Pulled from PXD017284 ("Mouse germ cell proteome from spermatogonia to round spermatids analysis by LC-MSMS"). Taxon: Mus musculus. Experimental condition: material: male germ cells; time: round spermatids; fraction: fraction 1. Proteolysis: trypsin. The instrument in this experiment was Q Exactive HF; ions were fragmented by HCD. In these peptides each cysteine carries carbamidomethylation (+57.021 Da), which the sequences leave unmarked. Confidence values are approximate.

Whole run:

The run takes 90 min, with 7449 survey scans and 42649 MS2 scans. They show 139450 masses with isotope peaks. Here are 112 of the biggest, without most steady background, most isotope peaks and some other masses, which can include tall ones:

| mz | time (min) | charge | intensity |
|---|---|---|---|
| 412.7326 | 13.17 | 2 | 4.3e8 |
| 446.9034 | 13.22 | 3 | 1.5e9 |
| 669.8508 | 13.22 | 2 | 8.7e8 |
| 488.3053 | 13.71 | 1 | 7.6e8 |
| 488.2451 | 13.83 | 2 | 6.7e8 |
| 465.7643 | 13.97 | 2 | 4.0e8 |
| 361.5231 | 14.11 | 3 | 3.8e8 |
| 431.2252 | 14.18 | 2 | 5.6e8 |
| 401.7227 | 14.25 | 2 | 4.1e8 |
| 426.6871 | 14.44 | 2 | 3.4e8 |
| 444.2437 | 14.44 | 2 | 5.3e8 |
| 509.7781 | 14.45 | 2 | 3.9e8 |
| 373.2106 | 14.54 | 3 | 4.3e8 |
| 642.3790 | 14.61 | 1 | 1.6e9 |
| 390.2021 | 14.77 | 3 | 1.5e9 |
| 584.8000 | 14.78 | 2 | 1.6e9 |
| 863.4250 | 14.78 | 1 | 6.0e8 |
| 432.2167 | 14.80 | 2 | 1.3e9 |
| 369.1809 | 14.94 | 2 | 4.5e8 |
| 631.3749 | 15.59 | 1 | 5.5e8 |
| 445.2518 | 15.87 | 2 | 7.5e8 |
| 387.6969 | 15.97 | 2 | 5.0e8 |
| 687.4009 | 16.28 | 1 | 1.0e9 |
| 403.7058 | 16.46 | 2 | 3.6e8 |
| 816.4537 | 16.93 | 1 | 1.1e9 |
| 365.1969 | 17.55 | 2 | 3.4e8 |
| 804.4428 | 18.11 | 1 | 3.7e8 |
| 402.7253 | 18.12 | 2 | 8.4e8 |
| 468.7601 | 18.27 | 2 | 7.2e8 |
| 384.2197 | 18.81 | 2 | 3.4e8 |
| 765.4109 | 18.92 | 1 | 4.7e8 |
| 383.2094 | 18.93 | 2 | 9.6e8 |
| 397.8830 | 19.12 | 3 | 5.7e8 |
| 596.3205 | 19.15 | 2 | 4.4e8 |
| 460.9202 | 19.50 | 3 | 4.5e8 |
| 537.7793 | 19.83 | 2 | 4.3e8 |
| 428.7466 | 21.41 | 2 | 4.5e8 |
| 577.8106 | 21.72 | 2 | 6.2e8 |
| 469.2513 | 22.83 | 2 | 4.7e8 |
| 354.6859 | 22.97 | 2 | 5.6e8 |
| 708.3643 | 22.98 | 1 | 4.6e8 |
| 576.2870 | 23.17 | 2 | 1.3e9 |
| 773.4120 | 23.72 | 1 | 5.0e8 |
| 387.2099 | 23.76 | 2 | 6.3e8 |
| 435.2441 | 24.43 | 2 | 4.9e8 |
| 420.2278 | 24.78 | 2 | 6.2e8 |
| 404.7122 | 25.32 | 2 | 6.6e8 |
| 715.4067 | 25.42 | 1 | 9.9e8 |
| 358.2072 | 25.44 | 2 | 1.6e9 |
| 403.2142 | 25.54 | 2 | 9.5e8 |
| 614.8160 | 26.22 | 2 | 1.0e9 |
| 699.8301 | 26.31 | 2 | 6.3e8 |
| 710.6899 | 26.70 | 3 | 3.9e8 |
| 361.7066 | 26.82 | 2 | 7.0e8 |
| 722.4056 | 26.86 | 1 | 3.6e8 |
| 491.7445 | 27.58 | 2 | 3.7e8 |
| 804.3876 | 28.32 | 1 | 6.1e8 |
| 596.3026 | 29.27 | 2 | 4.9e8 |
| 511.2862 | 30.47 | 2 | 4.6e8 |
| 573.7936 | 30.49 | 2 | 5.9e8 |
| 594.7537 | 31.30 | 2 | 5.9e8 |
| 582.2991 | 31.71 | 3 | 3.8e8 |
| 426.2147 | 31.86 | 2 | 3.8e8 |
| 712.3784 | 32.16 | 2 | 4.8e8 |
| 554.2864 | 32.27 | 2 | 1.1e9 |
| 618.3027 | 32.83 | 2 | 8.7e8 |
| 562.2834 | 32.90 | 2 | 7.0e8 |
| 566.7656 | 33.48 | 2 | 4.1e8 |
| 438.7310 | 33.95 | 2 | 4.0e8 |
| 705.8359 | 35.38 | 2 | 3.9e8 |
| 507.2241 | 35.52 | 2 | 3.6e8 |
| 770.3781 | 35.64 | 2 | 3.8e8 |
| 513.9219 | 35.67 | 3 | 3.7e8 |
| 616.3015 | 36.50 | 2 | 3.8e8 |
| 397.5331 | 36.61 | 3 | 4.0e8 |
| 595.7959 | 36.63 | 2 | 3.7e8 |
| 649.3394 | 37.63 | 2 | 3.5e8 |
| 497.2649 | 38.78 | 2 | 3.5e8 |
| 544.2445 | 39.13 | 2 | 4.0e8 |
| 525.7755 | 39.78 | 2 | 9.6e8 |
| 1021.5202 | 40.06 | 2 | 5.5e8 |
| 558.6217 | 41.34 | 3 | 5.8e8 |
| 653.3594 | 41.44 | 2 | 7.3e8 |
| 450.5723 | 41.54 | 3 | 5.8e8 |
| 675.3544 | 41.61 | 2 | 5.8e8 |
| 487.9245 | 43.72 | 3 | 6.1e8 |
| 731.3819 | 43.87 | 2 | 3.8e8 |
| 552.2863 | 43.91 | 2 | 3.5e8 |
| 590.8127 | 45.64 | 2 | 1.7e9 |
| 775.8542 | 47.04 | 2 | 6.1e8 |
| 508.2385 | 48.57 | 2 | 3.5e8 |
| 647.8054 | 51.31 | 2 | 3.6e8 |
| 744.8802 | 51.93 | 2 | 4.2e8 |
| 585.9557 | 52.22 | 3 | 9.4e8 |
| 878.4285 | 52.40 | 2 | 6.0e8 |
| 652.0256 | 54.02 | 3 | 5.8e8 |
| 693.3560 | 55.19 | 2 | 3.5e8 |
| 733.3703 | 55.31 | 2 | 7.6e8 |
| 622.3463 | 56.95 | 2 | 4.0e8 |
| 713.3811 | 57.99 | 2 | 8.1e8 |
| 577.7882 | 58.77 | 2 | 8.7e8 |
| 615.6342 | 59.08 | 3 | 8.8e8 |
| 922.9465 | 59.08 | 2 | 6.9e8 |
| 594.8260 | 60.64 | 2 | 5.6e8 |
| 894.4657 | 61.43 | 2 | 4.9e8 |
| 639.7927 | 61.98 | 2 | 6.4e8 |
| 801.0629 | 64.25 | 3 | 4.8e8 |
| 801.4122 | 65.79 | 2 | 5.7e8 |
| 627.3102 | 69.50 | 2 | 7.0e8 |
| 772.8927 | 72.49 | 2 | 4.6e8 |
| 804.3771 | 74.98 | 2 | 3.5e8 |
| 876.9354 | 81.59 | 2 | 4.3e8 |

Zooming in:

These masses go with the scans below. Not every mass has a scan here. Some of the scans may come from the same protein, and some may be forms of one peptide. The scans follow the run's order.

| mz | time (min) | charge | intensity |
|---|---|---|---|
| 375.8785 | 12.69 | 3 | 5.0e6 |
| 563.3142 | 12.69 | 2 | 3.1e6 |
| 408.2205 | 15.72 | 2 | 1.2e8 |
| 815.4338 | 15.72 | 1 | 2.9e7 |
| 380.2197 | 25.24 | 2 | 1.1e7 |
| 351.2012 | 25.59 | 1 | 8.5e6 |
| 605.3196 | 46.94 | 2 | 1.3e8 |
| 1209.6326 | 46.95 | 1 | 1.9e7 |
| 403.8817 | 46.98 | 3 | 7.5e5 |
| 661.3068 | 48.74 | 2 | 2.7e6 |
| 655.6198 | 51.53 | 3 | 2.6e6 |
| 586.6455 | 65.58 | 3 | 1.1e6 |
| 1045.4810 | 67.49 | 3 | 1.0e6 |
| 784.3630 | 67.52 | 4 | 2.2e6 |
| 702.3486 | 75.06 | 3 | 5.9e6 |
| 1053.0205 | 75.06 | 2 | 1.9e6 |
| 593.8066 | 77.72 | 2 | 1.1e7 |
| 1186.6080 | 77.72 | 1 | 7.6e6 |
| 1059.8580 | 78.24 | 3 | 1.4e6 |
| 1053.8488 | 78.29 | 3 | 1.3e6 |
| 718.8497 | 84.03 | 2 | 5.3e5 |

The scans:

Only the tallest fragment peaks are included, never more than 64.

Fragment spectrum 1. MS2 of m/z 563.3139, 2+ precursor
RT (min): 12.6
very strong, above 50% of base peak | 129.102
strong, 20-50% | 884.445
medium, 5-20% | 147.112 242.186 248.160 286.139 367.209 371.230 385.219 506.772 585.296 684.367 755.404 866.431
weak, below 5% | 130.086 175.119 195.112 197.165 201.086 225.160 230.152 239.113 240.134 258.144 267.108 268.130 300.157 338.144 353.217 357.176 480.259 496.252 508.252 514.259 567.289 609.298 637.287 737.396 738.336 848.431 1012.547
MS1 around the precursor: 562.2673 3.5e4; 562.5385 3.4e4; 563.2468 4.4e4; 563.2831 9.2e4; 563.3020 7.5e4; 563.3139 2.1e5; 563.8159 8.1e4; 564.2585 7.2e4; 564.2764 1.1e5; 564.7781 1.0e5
Best match: LKEAVAEHTK (prob. 99%)
Protein: Prolyl endopeptidase-like (Prepl, Q8C167)
Labelled peaks: 129.102 [y1-H2O], 130.086 [y1-NH3], 147.112 [y1], 201.086 [EA internal], 225.160 [b2-NH3], 230.152 [y2-H2O], 239.113 [HT internal], 240.134 [KE-H2O internal], 242.186 [b2], 248.160 [y2], 258.144 [KE internal], 267.108 [EH internal], 300.157 [EAV internal], 338.144 [AEH internal], 353.217 [b3-H2O], 367.209 [y3-H2O], 371.230 [b3], 385.219 [y3], 496.252 [y4-H2O], 506.772 [y9²⁺], 514.259 [y4], 567.289 [y5-H2O], 585.296 [y5], 684.367 [y6], 737.396 [y7-H2O], 755.404 [y7], 866.431 [y8-H2O], 884.445 [y8], 1012.547 [y9]

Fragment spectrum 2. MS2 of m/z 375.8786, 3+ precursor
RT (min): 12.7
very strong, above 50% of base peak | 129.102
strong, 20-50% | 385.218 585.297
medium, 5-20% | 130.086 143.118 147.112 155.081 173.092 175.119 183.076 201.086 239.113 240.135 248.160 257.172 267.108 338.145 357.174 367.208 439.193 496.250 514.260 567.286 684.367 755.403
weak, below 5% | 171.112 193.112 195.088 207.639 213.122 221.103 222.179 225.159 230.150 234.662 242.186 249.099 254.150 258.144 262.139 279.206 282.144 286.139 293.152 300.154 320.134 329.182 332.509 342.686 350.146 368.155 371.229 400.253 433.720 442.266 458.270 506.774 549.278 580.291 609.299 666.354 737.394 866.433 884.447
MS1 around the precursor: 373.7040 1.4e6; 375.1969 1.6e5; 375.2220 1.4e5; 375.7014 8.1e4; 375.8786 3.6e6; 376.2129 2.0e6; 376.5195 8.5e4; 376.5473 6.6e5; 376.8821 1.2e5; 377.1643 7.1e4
Same neutral mass as scan 1, at another charge and at about the same time. Shared peaks include that scan's y2, y3, y4, y5, y6, y7, y8 and y9²⁺.
Best match: LKEAVAEHTK (prob. 99%)
Protein: Prolyl endopeptidase-like (Prepl, Q8C167)
Labelled peaks: 129.102 [y1-H2O], 130.086 [y1-NH3], 147.112 [y1], 193.112 [y3²⁺], 213.122 [b4-NH3²⁺], 225.159 [b2-NH3], 230.150 [y2-H2O], 242.186 [b2], 248.160 [y2], 282.144 [EAV-H2O internal], 293.152 [y5²⁺], 300.154 [EAV internal], 320.134 [AEH-H2O internal], 329.182 [KEA internal], 338.145 [AEH internal], 342.686 [y6²⁺], 350.146 [EHT-H2O internal], 367.208 [y3-H2O], 368.155 [EHT internal], 371.229 [b3], 385.218 [y3], 433.720 [y8-H2O²⁺], 439.193 [AEHT internal], 442.266 [b4], 496.250 [y4-H2O], 506.774 [y9²⁺], 514.260 [y4], 567.286 [y5-H2O], 585.297 [y5], 666.354 [y6-H2O], 684.367 [y6], 737.394 [y7-H2O], 755.403 [y7], 866.433 [y8-H2O], 884.447 [y8]

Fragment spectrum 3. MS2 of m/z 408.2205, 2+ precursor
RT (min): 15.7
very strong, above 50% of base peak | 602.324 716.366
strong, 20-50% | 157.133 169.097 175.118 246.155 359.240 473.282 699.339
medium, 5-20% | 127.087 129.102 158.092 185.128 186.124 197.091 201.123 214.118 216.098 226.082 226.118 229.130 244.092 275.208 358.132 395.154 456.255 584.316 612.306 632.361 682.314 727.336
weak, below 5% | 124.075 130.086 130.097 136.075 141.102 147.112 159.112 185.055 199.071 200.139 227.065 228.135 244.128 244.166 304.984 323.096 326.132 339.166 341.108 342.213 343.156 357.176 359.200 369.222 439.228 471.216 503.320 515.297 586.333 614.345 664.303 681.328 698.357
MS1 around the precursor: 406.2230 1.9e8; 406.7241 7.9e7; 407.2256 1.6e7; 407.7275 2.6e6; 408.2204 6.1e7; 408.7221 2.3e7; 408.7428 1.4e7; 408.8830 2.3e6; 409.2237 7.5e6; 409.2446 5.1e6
Best match: VNENLAR (prob. 99%)
Protein: Microtubule nucleation factor SSNA1 (Ssna1, Q9JJ94)
Labelled peaks: 157.133 [LA-CO internal], 158.092 [y1-NH3], 175.118 [y1], 185.128 [LA internal], 186.124 [a2], 197.091 [b2-NH3], 200.139 [NL-CO internal], 214.118 [b2], 216.098 [NE-CO internal], 226.082 [NE-H2O internal], 228.135 [NL internal], 229.130 [y2-NH3], 244.092 [NE internal], 246.155 [y2], 326.132 [b3-NH3], 339.166 [ENL-H2O internal], 342.213 [y3-NH3], 357.176 [ENL internal], 358.132 [NEN internal], 359.240 [y3], 456.255 [y4-NH3], 471.216 [NENL internal], 473.282 [y4], 584.316 [y5-H2O], 602.324 [y5], 698.357 [y6-H2O], 699.339 [y6-NH3], 716.366 [y6]

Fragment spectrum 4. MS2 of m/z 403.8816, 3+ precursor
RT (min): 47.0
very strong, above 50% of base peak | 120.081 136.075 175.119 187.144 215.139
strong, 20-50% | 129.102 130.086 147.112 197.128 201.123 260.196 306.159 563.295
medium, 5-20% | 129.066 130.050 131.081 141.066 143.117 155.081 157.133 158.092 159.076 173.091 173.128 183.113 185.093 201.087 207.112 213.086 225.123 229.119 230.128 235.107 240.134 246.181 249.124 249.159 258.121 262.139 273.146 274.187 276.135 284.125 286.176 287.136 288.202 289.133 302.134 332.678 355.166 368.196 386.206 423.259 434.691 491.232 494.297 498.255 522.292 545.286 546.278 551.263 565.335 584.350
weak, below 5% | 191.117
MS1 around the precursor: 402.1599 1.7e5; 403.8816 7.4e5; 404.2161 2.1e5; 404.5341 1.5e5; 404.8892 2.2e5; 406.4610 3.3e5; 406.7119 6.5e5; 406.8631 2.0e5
Best match: TIAETEAAYLK (prob. 99%)
Protein: Microtubule nucleation factor SSNA1 (Ssna1, Q9JJ94)
Labelled peaks: 129.102 [y1-H2O], 130.086 [y1-NH3], 136.075 [imm Y], 147.112 [y1], 187.144 [a2], 197.128 [b2-H2O], 215.139 [b2], 260.196 [y2], 284.125 [AET-H2O internal], 286.176 [b3], 302.134 [AET internal], 423.259 [y3], 494.297 [y4], 498.255 [y9²⁺], 546.278 [y10-NH3²⁺], 565.335 [y5]

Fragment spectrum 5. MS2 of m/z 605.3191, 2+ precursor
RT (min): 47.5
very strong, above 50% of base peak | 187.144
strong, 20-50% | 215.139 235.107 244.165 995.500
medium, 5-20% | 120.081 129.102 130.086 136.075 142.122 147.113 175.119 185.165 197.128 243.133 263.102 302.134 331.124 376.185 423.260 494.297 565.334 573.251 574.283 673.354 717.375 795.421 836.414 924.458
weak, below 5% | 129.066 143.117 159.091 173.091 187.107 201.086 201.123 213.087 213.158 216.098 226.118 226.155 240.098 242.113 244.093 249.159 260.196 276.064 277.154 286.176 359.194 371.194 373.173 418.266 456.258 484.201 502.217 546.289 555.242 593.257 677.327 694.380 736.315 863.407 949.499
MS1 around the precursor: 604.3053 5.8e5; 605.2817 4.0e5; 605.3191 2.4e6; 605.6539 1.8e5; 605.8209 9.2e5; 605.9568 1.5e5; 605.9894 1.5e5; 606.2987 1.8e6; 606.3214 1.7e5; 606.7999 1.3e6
Same neutral mass as scan 4, in a different charge state and at about the same time. The peaks in common include scan 4's b2, b3, y1, y2, y3, y4 and y5.
Best match: TIAETEAAYLK (prob. 99%)
Protein: Microtubule nucleation factor SSNA1 (Ssna1, Q9JJ94)
Labelled peaks: 129.102 [y1-H2O], 130.086 [y1-NH3], 136.075 [imm Y], 147.113 [y1], 173.091 [AE-CO internal], 187.144 [a2], 197.128 [b2-H2O], 201.086 [AE internal], 215.139 [b2], 235.107 [AY internal], 249.159 [YL-CO internal], 260.196 [y2], 277.154 [YL internal], 286.176 [b3], 302.134 [AET internal], 373.173 [TEAA internal], 423.260 [y3], 494.297 [y4], 546.289 [y10-NH3²⁺], 565.334 [y5], 694.380 [y6], 795.421 [y7], 924.458 [y8], 995.500 [y9]
Probable second peptide in the scan: DFIYVSQDPK (2+, m/z 606.30): 244.165 [y2], 263.102 [b2], 359.194 [y3], 376.185 [b3], 574.283 [y5], 673.354 [y6], 836.414 [y7], 949.499 [y8]

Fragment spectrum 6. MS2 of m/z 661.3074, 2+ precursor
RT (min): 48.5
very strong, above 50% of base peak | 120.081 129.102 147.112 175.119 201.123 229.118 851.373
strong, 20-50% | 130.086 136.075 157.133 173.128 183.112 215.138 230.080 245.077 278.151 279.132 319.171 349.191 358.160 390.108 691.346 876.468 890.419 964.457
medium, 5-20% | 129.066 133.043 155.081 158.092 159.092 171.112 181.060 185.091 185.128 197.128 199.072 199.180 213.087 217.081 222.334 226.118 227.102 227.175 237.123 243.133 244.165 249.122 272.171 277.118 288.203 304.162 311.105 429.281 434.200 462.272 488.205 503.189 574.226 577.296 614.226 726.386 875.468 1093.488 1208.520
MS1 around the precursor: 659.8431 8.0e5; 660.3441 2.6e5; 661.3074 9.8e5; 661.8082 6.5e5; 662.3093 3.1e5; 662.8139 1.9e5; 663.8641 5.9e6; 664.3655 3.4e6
Best match: LDELCNDIAMK (prob. 99%)
Protein: Bromodomain-containing protein 8 (Brd8, Q8R3B7)
Labelled peaks: 129.102 [y1-H2O], 130.086 [y1-NH3], 133.043 [imm C(cam)], 147.112 [y1], 201.123 [a2], 229.118 [b2], 278.151 [y2], 349.191 [y3], 358.160 [b3], 390.108 [CND internal], 462.272 [y4], 503.189 [LCND internal], 577.296 [y5], 691.346 [y6], 851.373 [y7], 964.457 [y8], 1093.488 [y9], 1208.520 [y10]

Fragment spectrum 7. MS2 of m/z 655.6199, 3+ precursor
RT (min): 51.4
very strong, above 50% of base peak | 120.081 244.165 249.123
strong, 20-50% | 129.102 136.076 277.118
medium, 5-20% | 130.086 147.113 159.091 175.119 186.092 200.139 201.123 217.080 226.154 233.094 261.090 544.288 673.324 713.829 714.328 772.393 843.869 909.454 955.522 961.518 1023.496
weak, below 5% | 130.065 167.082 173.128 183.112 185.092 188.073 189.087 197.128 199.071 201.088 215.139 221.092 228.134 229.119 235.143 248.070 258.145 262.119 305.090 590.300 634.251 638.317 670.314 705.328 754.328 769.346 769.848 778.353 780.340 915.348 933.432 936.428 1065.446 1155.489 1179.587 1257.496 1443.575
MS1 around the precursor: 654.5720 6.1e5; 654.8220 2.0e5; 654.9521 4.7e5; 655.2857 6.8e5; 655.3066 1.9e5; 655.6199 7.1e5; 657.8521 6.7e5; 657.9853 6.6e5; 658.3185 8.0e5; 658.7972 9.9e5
Best match: FEMESCGVNHVEGGWPK as its M+2 isotope (prob. 99%)
Protein: Dynein axonemal intermediate chain 2 (Dnai2, A2AC93)
Labelled peaks: 120.081 [imm F], 129.102 [y1-H2O], 130.086 [y1-NH3], 147.113 [y1], 159.091 [imm W], 189.087 [ES-CO internal], 199.071 [ES-H2O internal], 201.123 [VE-CO internal], 217.080 [ES internal], 226.154 [y2-H2O], 229.119 [VE internal], 233.094 [EM-CO internal], 244.165 [y2], 248.070 [SC internal], 249.123 [a2], 261.090 [EM internal], 277.118 [b2], 305.090 [SCG internal], 544.288 [y5], 590.300 [y11²⁺], 670.314 [y12²⁺], 673.324 [y6], 713.829 [y13²⁺], 714.328 [y13²⁺ iso1], 769.346 [y14-H2O²⁺], 769.848 [y14-H2O²⁺ iso1], 772.393 [y7], 778.353 [y14²⁺], 843.869 [y15²⁺], 909.454 [y8], 1023.496 [y9], 1179.587 [y11]

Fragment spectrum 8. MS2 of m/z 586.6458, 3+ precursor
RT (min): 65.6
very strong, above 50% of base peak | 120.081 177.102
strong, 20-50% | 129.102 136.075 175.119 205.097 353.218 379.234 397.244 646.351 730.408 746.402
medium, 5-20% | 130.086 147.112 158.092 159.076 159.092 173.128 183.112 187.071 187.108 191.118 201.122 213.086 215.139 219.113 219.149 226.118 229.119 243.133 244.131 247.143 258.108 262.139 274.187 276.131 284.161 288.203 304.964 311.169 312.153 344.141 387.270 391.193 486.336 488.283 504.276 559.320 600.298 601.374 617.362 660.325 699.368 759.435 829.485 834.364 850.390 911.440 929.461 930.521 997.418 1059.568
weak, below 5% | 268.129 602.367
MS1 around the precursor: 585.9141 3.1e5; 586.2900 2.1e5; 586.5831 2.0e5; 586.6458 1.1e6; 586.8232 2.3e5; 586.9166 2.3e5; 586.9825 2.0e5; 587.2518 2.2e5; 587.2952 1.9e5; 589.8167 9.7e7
Best match: GEKGEVVETVEDVIVR (prob. 99%)
Protein: Bromodomain-containing protein 8 (Brd8, Q8R3B7)
Labelled peaks: 158.092 [y1-NH3], 159.076 [a2], 175.119 [y1], 187.071 [b2], 274.187 [y2], 387.270 [y3], 486.336 [y4], 600.298 [b6], 699.368 [b7], 730.408 [y6], 829.485 [y7], 911.440 [b9-H2O], 929.461 [b9], 930.521 [y8], 1059.568 [y9]

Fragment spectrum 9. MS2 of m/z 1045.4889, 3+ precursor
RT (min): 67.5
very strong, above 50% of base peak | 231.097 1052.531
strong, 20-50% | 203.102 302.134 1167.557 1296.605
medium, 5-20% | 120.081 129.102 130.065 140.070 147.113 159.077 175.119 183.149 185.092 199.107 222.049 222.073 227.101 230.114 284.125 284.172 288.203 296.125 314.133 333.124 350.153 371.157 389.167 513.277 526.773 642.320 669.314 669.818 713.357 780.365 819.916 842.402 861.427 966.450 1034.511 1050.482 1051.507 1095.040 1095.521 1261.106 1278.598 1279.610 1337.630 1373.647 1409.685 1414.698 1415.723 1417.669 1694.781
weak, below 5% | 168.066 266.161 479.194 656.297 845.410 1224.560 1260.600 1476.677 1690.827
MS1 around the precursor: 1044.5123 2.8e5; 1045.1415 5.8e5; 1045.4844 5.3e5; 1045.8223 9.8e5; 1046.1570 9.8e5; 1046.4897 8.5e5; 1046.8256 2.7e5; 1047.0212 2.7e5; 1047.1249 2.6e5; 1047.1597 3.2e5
Best match: TEASPESMLSPSHGSNLIEDPLEAETQHK (prob. 99%)
Protein: Bromodomain-containing protein 8 (Brd8, Q8R3B7)
Labelled peaks: 129.102 [y1-H2O], 147.113 [y1], 159.077 [AS internal], 185.092 [SP internal], 199.107 [PE-CO internal], 203.102 [a2], 227.101 [PE internal], 230.114 [TQ internal], 231.097 [b2], 266.161 [y2-H2O], 284.125 [b3-H2O], 284.172 [y2], 296.125 [SPE-H2O internal], 302.134 [b3], 314.133 [SPE internal], 371.157 [b4-H2O], 389.167 [b4], 513.277 [y4], 526.773 [y9²⁺], 642.320 [y5], 713.357 [y6], 842.402 [y7], 1034.511 [y9-H2O], 1051.507 [y19²⁺], 1052.531 [y9], 1095.040 [y20²⁺], 1167.557 [y10], 1260.600 [y23²⁺], 1261.106 [y23²⁺ iso1], 1278.598 [y11-H2O], 1296.605 [y11], 1373.647 [y25²⁺], 1409.685 [y12]

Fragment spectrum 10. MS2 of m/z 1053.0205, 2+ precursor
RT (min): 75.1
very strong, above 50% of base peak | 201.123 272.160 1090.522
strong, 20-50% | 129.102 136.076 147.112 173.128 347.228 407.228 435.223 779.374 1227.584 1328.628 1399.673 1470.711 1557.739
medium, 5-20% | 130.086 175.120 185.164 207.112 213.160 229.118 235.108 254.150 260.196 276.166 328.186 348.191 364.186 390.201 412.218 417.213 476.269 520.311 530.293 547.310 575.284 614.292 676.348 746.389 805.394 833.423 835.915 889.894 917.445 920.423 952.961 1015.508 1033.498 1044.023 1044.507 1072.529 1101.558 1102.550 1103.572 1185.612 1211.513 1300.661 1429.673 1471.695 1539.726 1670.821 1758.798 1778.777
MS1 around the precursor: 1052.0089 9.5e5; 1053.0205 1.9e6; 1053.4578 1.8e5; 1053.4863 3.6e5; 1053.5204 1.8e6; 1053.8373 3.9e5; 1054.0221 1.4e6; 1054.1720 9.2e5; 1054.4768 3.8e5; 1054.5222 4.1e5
Best match: SLAYLSAATHGLDEEAESLK (prob. 99%)
Protein: Coatomer subunit alpha (Copa, Q8CIE6)
Labelled peaks: 129.102 [y1-H2O], 130.086 [y1-NH3], 136.076 [imm Y], 147.112 [y1], 173.128 [a2], 201.123 [b2], 207.112 [AY-CO internal], 229.118 [LD internal], 235.108 [AY internal], 254.150 [b3-H2O], 260.196 [y2], 272.160 [b3], 347.228 [y3], 348.191 [LAY internal], 364.186 [YLS internal], 407.228 [a4], 417.213 [b4-H2O], 435.223 [b4], 476.269 [y4], 530.293 [b5-H2O], 547.310 [y5], 614.292 [y11²⁺], 676.348 [y6], 779.374 [y15²⁺], 805.394 [y7], 835.915 [y16²⁺], 917.445 [y17²⁺], 920.423 [y8], 952.961 [y18²⁺], 1015.508 [b10], 1033.498 [y9], 1044.023 [p-H2O²⁺], 1044.507 [p-NH3²⁺], 1072.529 [b11], 1090.522 [y10], 1185.612 [b12], 1227.584 [y11], 1300.661 [b13], 1328.628 [y12], 1399.673 [y13], 1429.673 [b14], 1470.711 [y14], 1539.726 [y15-H2O], 1557.739 [y15], 1670.821 [y16], 1758.798 [b17]

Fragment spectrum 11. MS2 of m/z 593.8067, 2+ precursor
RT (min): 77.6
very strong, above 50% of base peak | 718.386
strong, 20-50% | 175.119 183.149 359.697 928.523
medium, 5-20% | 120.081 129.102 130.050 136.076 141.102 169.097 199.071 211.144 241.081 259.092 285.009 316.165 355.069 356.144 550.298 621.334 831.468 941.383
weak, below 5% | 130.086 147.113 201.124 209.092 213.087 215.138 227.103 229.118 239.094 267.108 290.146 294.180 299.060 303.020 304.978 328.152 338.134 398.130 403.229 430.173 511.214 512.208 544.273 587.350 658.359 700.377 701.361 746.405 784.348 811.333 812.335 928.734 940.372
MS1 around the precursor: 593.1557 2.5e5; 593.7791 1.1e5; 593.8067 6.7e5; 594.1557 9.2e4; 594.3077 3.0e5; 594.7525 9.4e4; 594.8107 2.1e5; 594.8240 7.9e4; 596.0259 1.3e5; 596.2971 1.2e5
Best match: (ac)-SEPLPAFLDR (prob. 99%)
Protein: Isoform 2 of Vacuolar protein sorting-associated protein 26A (Vps26a, P40336-2)
Labelled peaks: 120.081 [imm F], 130.050 [b1], 141.102 [PA-CO internal], 169.097 [PA internal], 175.119 [y1], 183.149 [PL-CO internal], 201.124 [LD-CO internal], 209.092 [EP-H2O internal], 211.144 [PL internal], 227.103 [EP internal], 229.118 [LD internal], 241.081 [b2-H2O], 259.092 [b2], 290.146 [y2], 316.165 [PAF internal], 328.152 [a3], 338.134 [b3-H2O], 356.144 [b3], 359.697 [y6²⁺], 403.229 [y3], 544.273 [PAFLD internal], 550.298 [y4], 621.334 [y5], 700.377 [y6-H2O], 701.361 [y6-NH3], 718.386 [y6], 831.468 [y7], 928.523 [y8]

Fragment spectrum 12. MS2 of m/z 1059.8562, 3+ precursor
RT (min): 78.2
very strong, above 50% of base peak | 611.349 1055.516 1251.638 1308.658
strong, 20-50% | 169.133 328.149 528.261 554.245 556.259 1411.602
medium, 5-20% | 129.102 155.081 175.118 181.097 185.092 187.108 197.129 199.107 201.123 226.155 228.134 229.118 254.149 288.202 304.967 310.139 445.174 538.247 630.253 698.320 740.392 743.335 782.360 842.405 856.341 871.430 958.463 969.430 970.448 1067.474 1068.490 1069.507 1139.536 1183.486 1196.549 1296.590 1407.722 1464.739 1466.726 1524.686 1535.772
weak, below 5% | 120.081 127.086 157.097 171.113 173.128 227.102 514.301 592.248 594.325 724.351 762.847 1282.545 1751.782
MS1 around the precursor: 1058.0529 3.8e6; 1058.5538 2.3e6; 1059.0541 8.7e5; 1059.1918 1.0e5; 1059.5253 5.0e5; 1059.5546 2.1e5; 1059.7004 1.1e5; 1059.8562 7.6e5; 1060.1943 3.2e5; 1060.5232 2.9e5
Best match: VEPTEPEPGM(ox)SGAEIVAGVGPVPSMEPPELR as its M+3 isotope (prob. 75%); or VEPTEPEP(ox)GMSGAEIVAGVGPVPSMEPPELR as its M+3 isotope (prob. 10%)
Localization is not certain.
Protein: Bromodomain-containing protein 8 (Brd8, Q8R3B7)
Labelled peaks (first sequence): 127.086 [PG-CO internal], 129.102 [GV-CO internal], 155.081 [PG internal], 157.097 [GV internal], 169.133 [PV-CO internal], 171.113 [VA internal], 175.118 [y1], 181.097 [PT-H2O internal], 185.092 [PS internal], 197.129 [PV internal], 199.107 [PT internal], 201.123 [a2], 227.102 [EP internal], 228.134 [VAG internal], 229.118 [b2], 254.149 [VGP internal], 288.202 [y2], 310.139 [EPT-H2O internal], 328.149 [EPT internal], 445.174 [PSME internal], 514.301 [y4], 528.261 [y9²⁺], 538.247 [b5-H2O], 554.245 [PTEPE internal], 556.259 [b5], 594.325 [y5-NH3], 611.349 [y5], 740.392 [y6], 782.360 [b7], 871.430 [y7], 958.463 [y8], 1055.516 [y9], 1251.638 [y11], 1308.658 [y12], 1407.722 [y13], 1464.739 [y14], 1535.772 [y15]

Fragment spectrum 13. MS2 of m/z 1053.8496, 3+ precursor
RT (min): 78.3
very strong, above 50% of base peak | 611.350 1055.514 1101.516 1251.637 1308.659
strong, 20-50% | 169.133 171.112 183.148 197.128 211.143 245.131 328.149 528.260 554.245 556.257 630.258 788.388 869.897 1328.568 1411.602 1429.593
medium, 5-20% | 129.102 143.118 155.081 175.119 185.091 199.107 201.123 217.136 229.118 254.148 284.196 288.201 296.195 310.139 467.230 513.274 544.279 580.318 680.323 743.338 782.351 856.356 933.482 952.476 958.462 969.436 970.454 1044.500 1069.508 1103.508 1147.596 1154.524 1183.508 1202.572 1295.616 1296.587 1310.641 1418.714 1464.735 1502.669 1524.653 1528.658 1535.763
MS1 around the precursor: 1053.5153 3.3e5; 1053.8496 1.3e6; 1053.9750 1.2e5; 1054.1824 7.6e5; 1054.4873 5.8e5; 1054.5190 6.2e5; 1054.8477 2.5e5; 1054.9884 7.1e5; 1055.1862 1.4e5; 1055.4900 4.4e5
Best match: VEPTEPEPGMSGAEIVAGVGPVPSMEPPELR as its M+1 isotope (prob. 90%)
Protein: Bromodomain-containing protein 8 (Brd8, Q8R3B7)
Labelled peaks: 143.118 [VA-CO internal], 155.081 [PG internal], 169.133 [PV-CO internal], 171.112 [VA internal], 175.119 [y1], 185.091 [PS internal], 197.128 [PV internal], 199.107 [PT internal], 201.123 [a2], 229.118 [b2], 254.148 [VGP internal], 284.196 [IVA internal], 288.201 [y2], 310.139 [EPT-H2O internal], 328.149 [EPT internal], 528.260 [y9²⁺], 554.245 [PTEPE internal], 556.257 [b5], 611.350 [y5], 782.351 [b7], 958.462 [y8], 1055.514 [y9], 1251.637 [y11], 1308.659 [y12], 1411.602 [b14], 1464.735 [y14], 1535.763 [y15]

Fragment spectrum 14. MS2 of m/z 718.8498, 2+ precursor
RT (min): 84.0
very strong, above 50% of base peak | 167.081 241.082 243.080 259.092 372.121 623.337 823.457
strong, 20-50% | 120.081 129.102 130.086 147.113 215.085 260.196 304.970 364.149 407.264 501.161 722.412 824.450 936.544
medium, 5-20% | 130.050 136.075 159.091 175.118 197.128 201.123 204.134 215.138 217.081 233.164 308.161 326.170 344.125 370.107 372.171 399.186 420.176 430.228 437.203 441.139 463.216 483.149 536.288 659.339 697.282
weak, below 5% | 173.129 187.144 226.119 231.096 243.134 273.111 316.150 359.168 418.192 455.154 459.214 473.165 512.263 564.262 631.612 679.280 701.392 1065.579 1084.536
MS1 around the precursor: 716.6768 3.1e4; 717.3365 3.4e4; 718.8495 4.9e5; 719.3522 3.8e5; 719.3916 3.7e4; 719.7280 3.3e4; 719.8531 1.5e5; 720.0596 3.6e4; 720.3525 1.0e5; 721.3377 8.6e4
Best match: (pyro)-QMEELTVSEFLK (prob. 99%)
Protein: Baculoviral IAP repeat-containing protein 5 (Birc5, O70201)
Labelled peaks: 120.081 [imm F], 129.102 [y1-H2O], 130.086 [y1-NH3], 147.113 [y1], 173.129 [TV-CO internal], 187.144 [LT-CO internal], 197.128 [LT-H2O internal], 201.123 [TV internal], 215.085 [a2], 215.138 [LT internal], 217.081 [SE internal], 231.096 [EE-CO internal], 241.082 [EE-H2O internal], 243.080 [b2], 243.134 [EL internal], 259.092 [EE internal], 260.196 [y2], 316.150 [VSE internal], 344.125 [a3], 364.149 [SEF internal], 372.121 [b3], 407.264 [y3], 463.216 [VSEF internal], 473.165 [a4], 483.149 [b4-H2O], 501.161 [b4], 623.337 [y5], 697.282 [b6-H2O], 722.412 [y6], 823.457 [y7], 936.544 [y8], 1065.579 [y9]

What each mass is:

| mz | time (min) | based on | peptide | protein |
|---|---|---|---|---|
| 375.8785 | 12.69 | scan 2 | LKEAVAEHTK | Prepl |
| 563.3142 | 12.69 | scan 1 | LKEAVAEHTK | Prepl |
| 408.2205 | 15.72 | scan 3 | VNENLAR | Ssna1 |
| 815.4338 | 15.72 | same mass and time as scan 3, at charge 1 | VNENLAR | Ssna1 |
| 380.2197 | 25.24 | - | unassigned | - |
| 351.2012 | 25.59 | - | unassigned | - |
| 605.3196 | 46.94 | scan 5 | TIAETEAAYLK | Ssna1 |
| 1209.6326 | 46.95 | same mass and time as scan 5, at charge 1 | TIAETEAAYLK | Ssna1 |
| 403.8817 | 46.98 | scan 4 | TIAETEAAYLK | Ssna1 |
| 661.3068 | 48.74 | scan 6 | LDELCNDIAMK | Brd8 |
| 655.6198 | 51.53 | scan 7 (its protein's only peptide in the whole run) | FEMESCGVNHVEGGWPK as its M+2 isotope | Dnai2 (rests on one peptide) |
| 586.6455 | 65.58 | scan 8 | GEKGEVVETVEDVIVR | Brd8 |
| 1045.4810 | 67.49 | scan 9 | TEASPESMLSPSHGSNLIEDPLEAETQHK | Brd8 |
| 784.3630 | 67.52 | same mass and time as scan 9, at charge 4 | TEASPESMLSPSHGSNLIEDPLEAETQHK | Brd8 |
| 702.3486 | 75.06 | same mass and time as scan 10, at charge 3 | SLAYLSAATHGLDEEAESLK | Copa |
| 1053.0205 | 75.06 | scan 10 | SLAYLSAATHGLDEEAESLK | Copa |
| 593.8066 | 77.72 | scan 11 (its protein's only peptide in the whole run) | (ac)-SEPLPAFLDR | Vps26a (rests on one peptide) |
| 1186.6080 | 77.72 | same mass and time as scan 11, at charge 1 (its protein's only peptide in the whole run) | (ac)-SEPLPAFLDR | Vps26a (rests on one peptide) |
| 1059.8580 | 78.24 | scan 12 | VEPTEPEPGM(ox)SGAEIVAGVGPVPSMEPPELR as its M+3 isotope (site uncertain) | Brd8 |
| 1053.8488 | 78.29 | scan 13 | VEPTEPEPGMSGAEIVAGVGPVPSMEPPELR as its M+1 isotope | Brd8 |
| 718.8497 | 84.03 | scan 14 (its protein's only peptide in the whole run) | (pyro)-QMEELTVSEFLK | Birc5 (rests on one peptide) |

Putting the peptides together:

- Scans 3, 4 and 5: 2 peptides of Microtubule nucleation factor SSNA1 (Ssna1, Q9JJ94). These scans cover residues 57-63 and 74-84 of its 119 residues.
- Scans 6, 8, 9, 12 and 13: 4 peptides of Bromodomain-containing protein 8 (Brd8, Q8R3B7). These scans cover residues 83-98, 138-148, 583-613 and 649-677 of its 951 residues.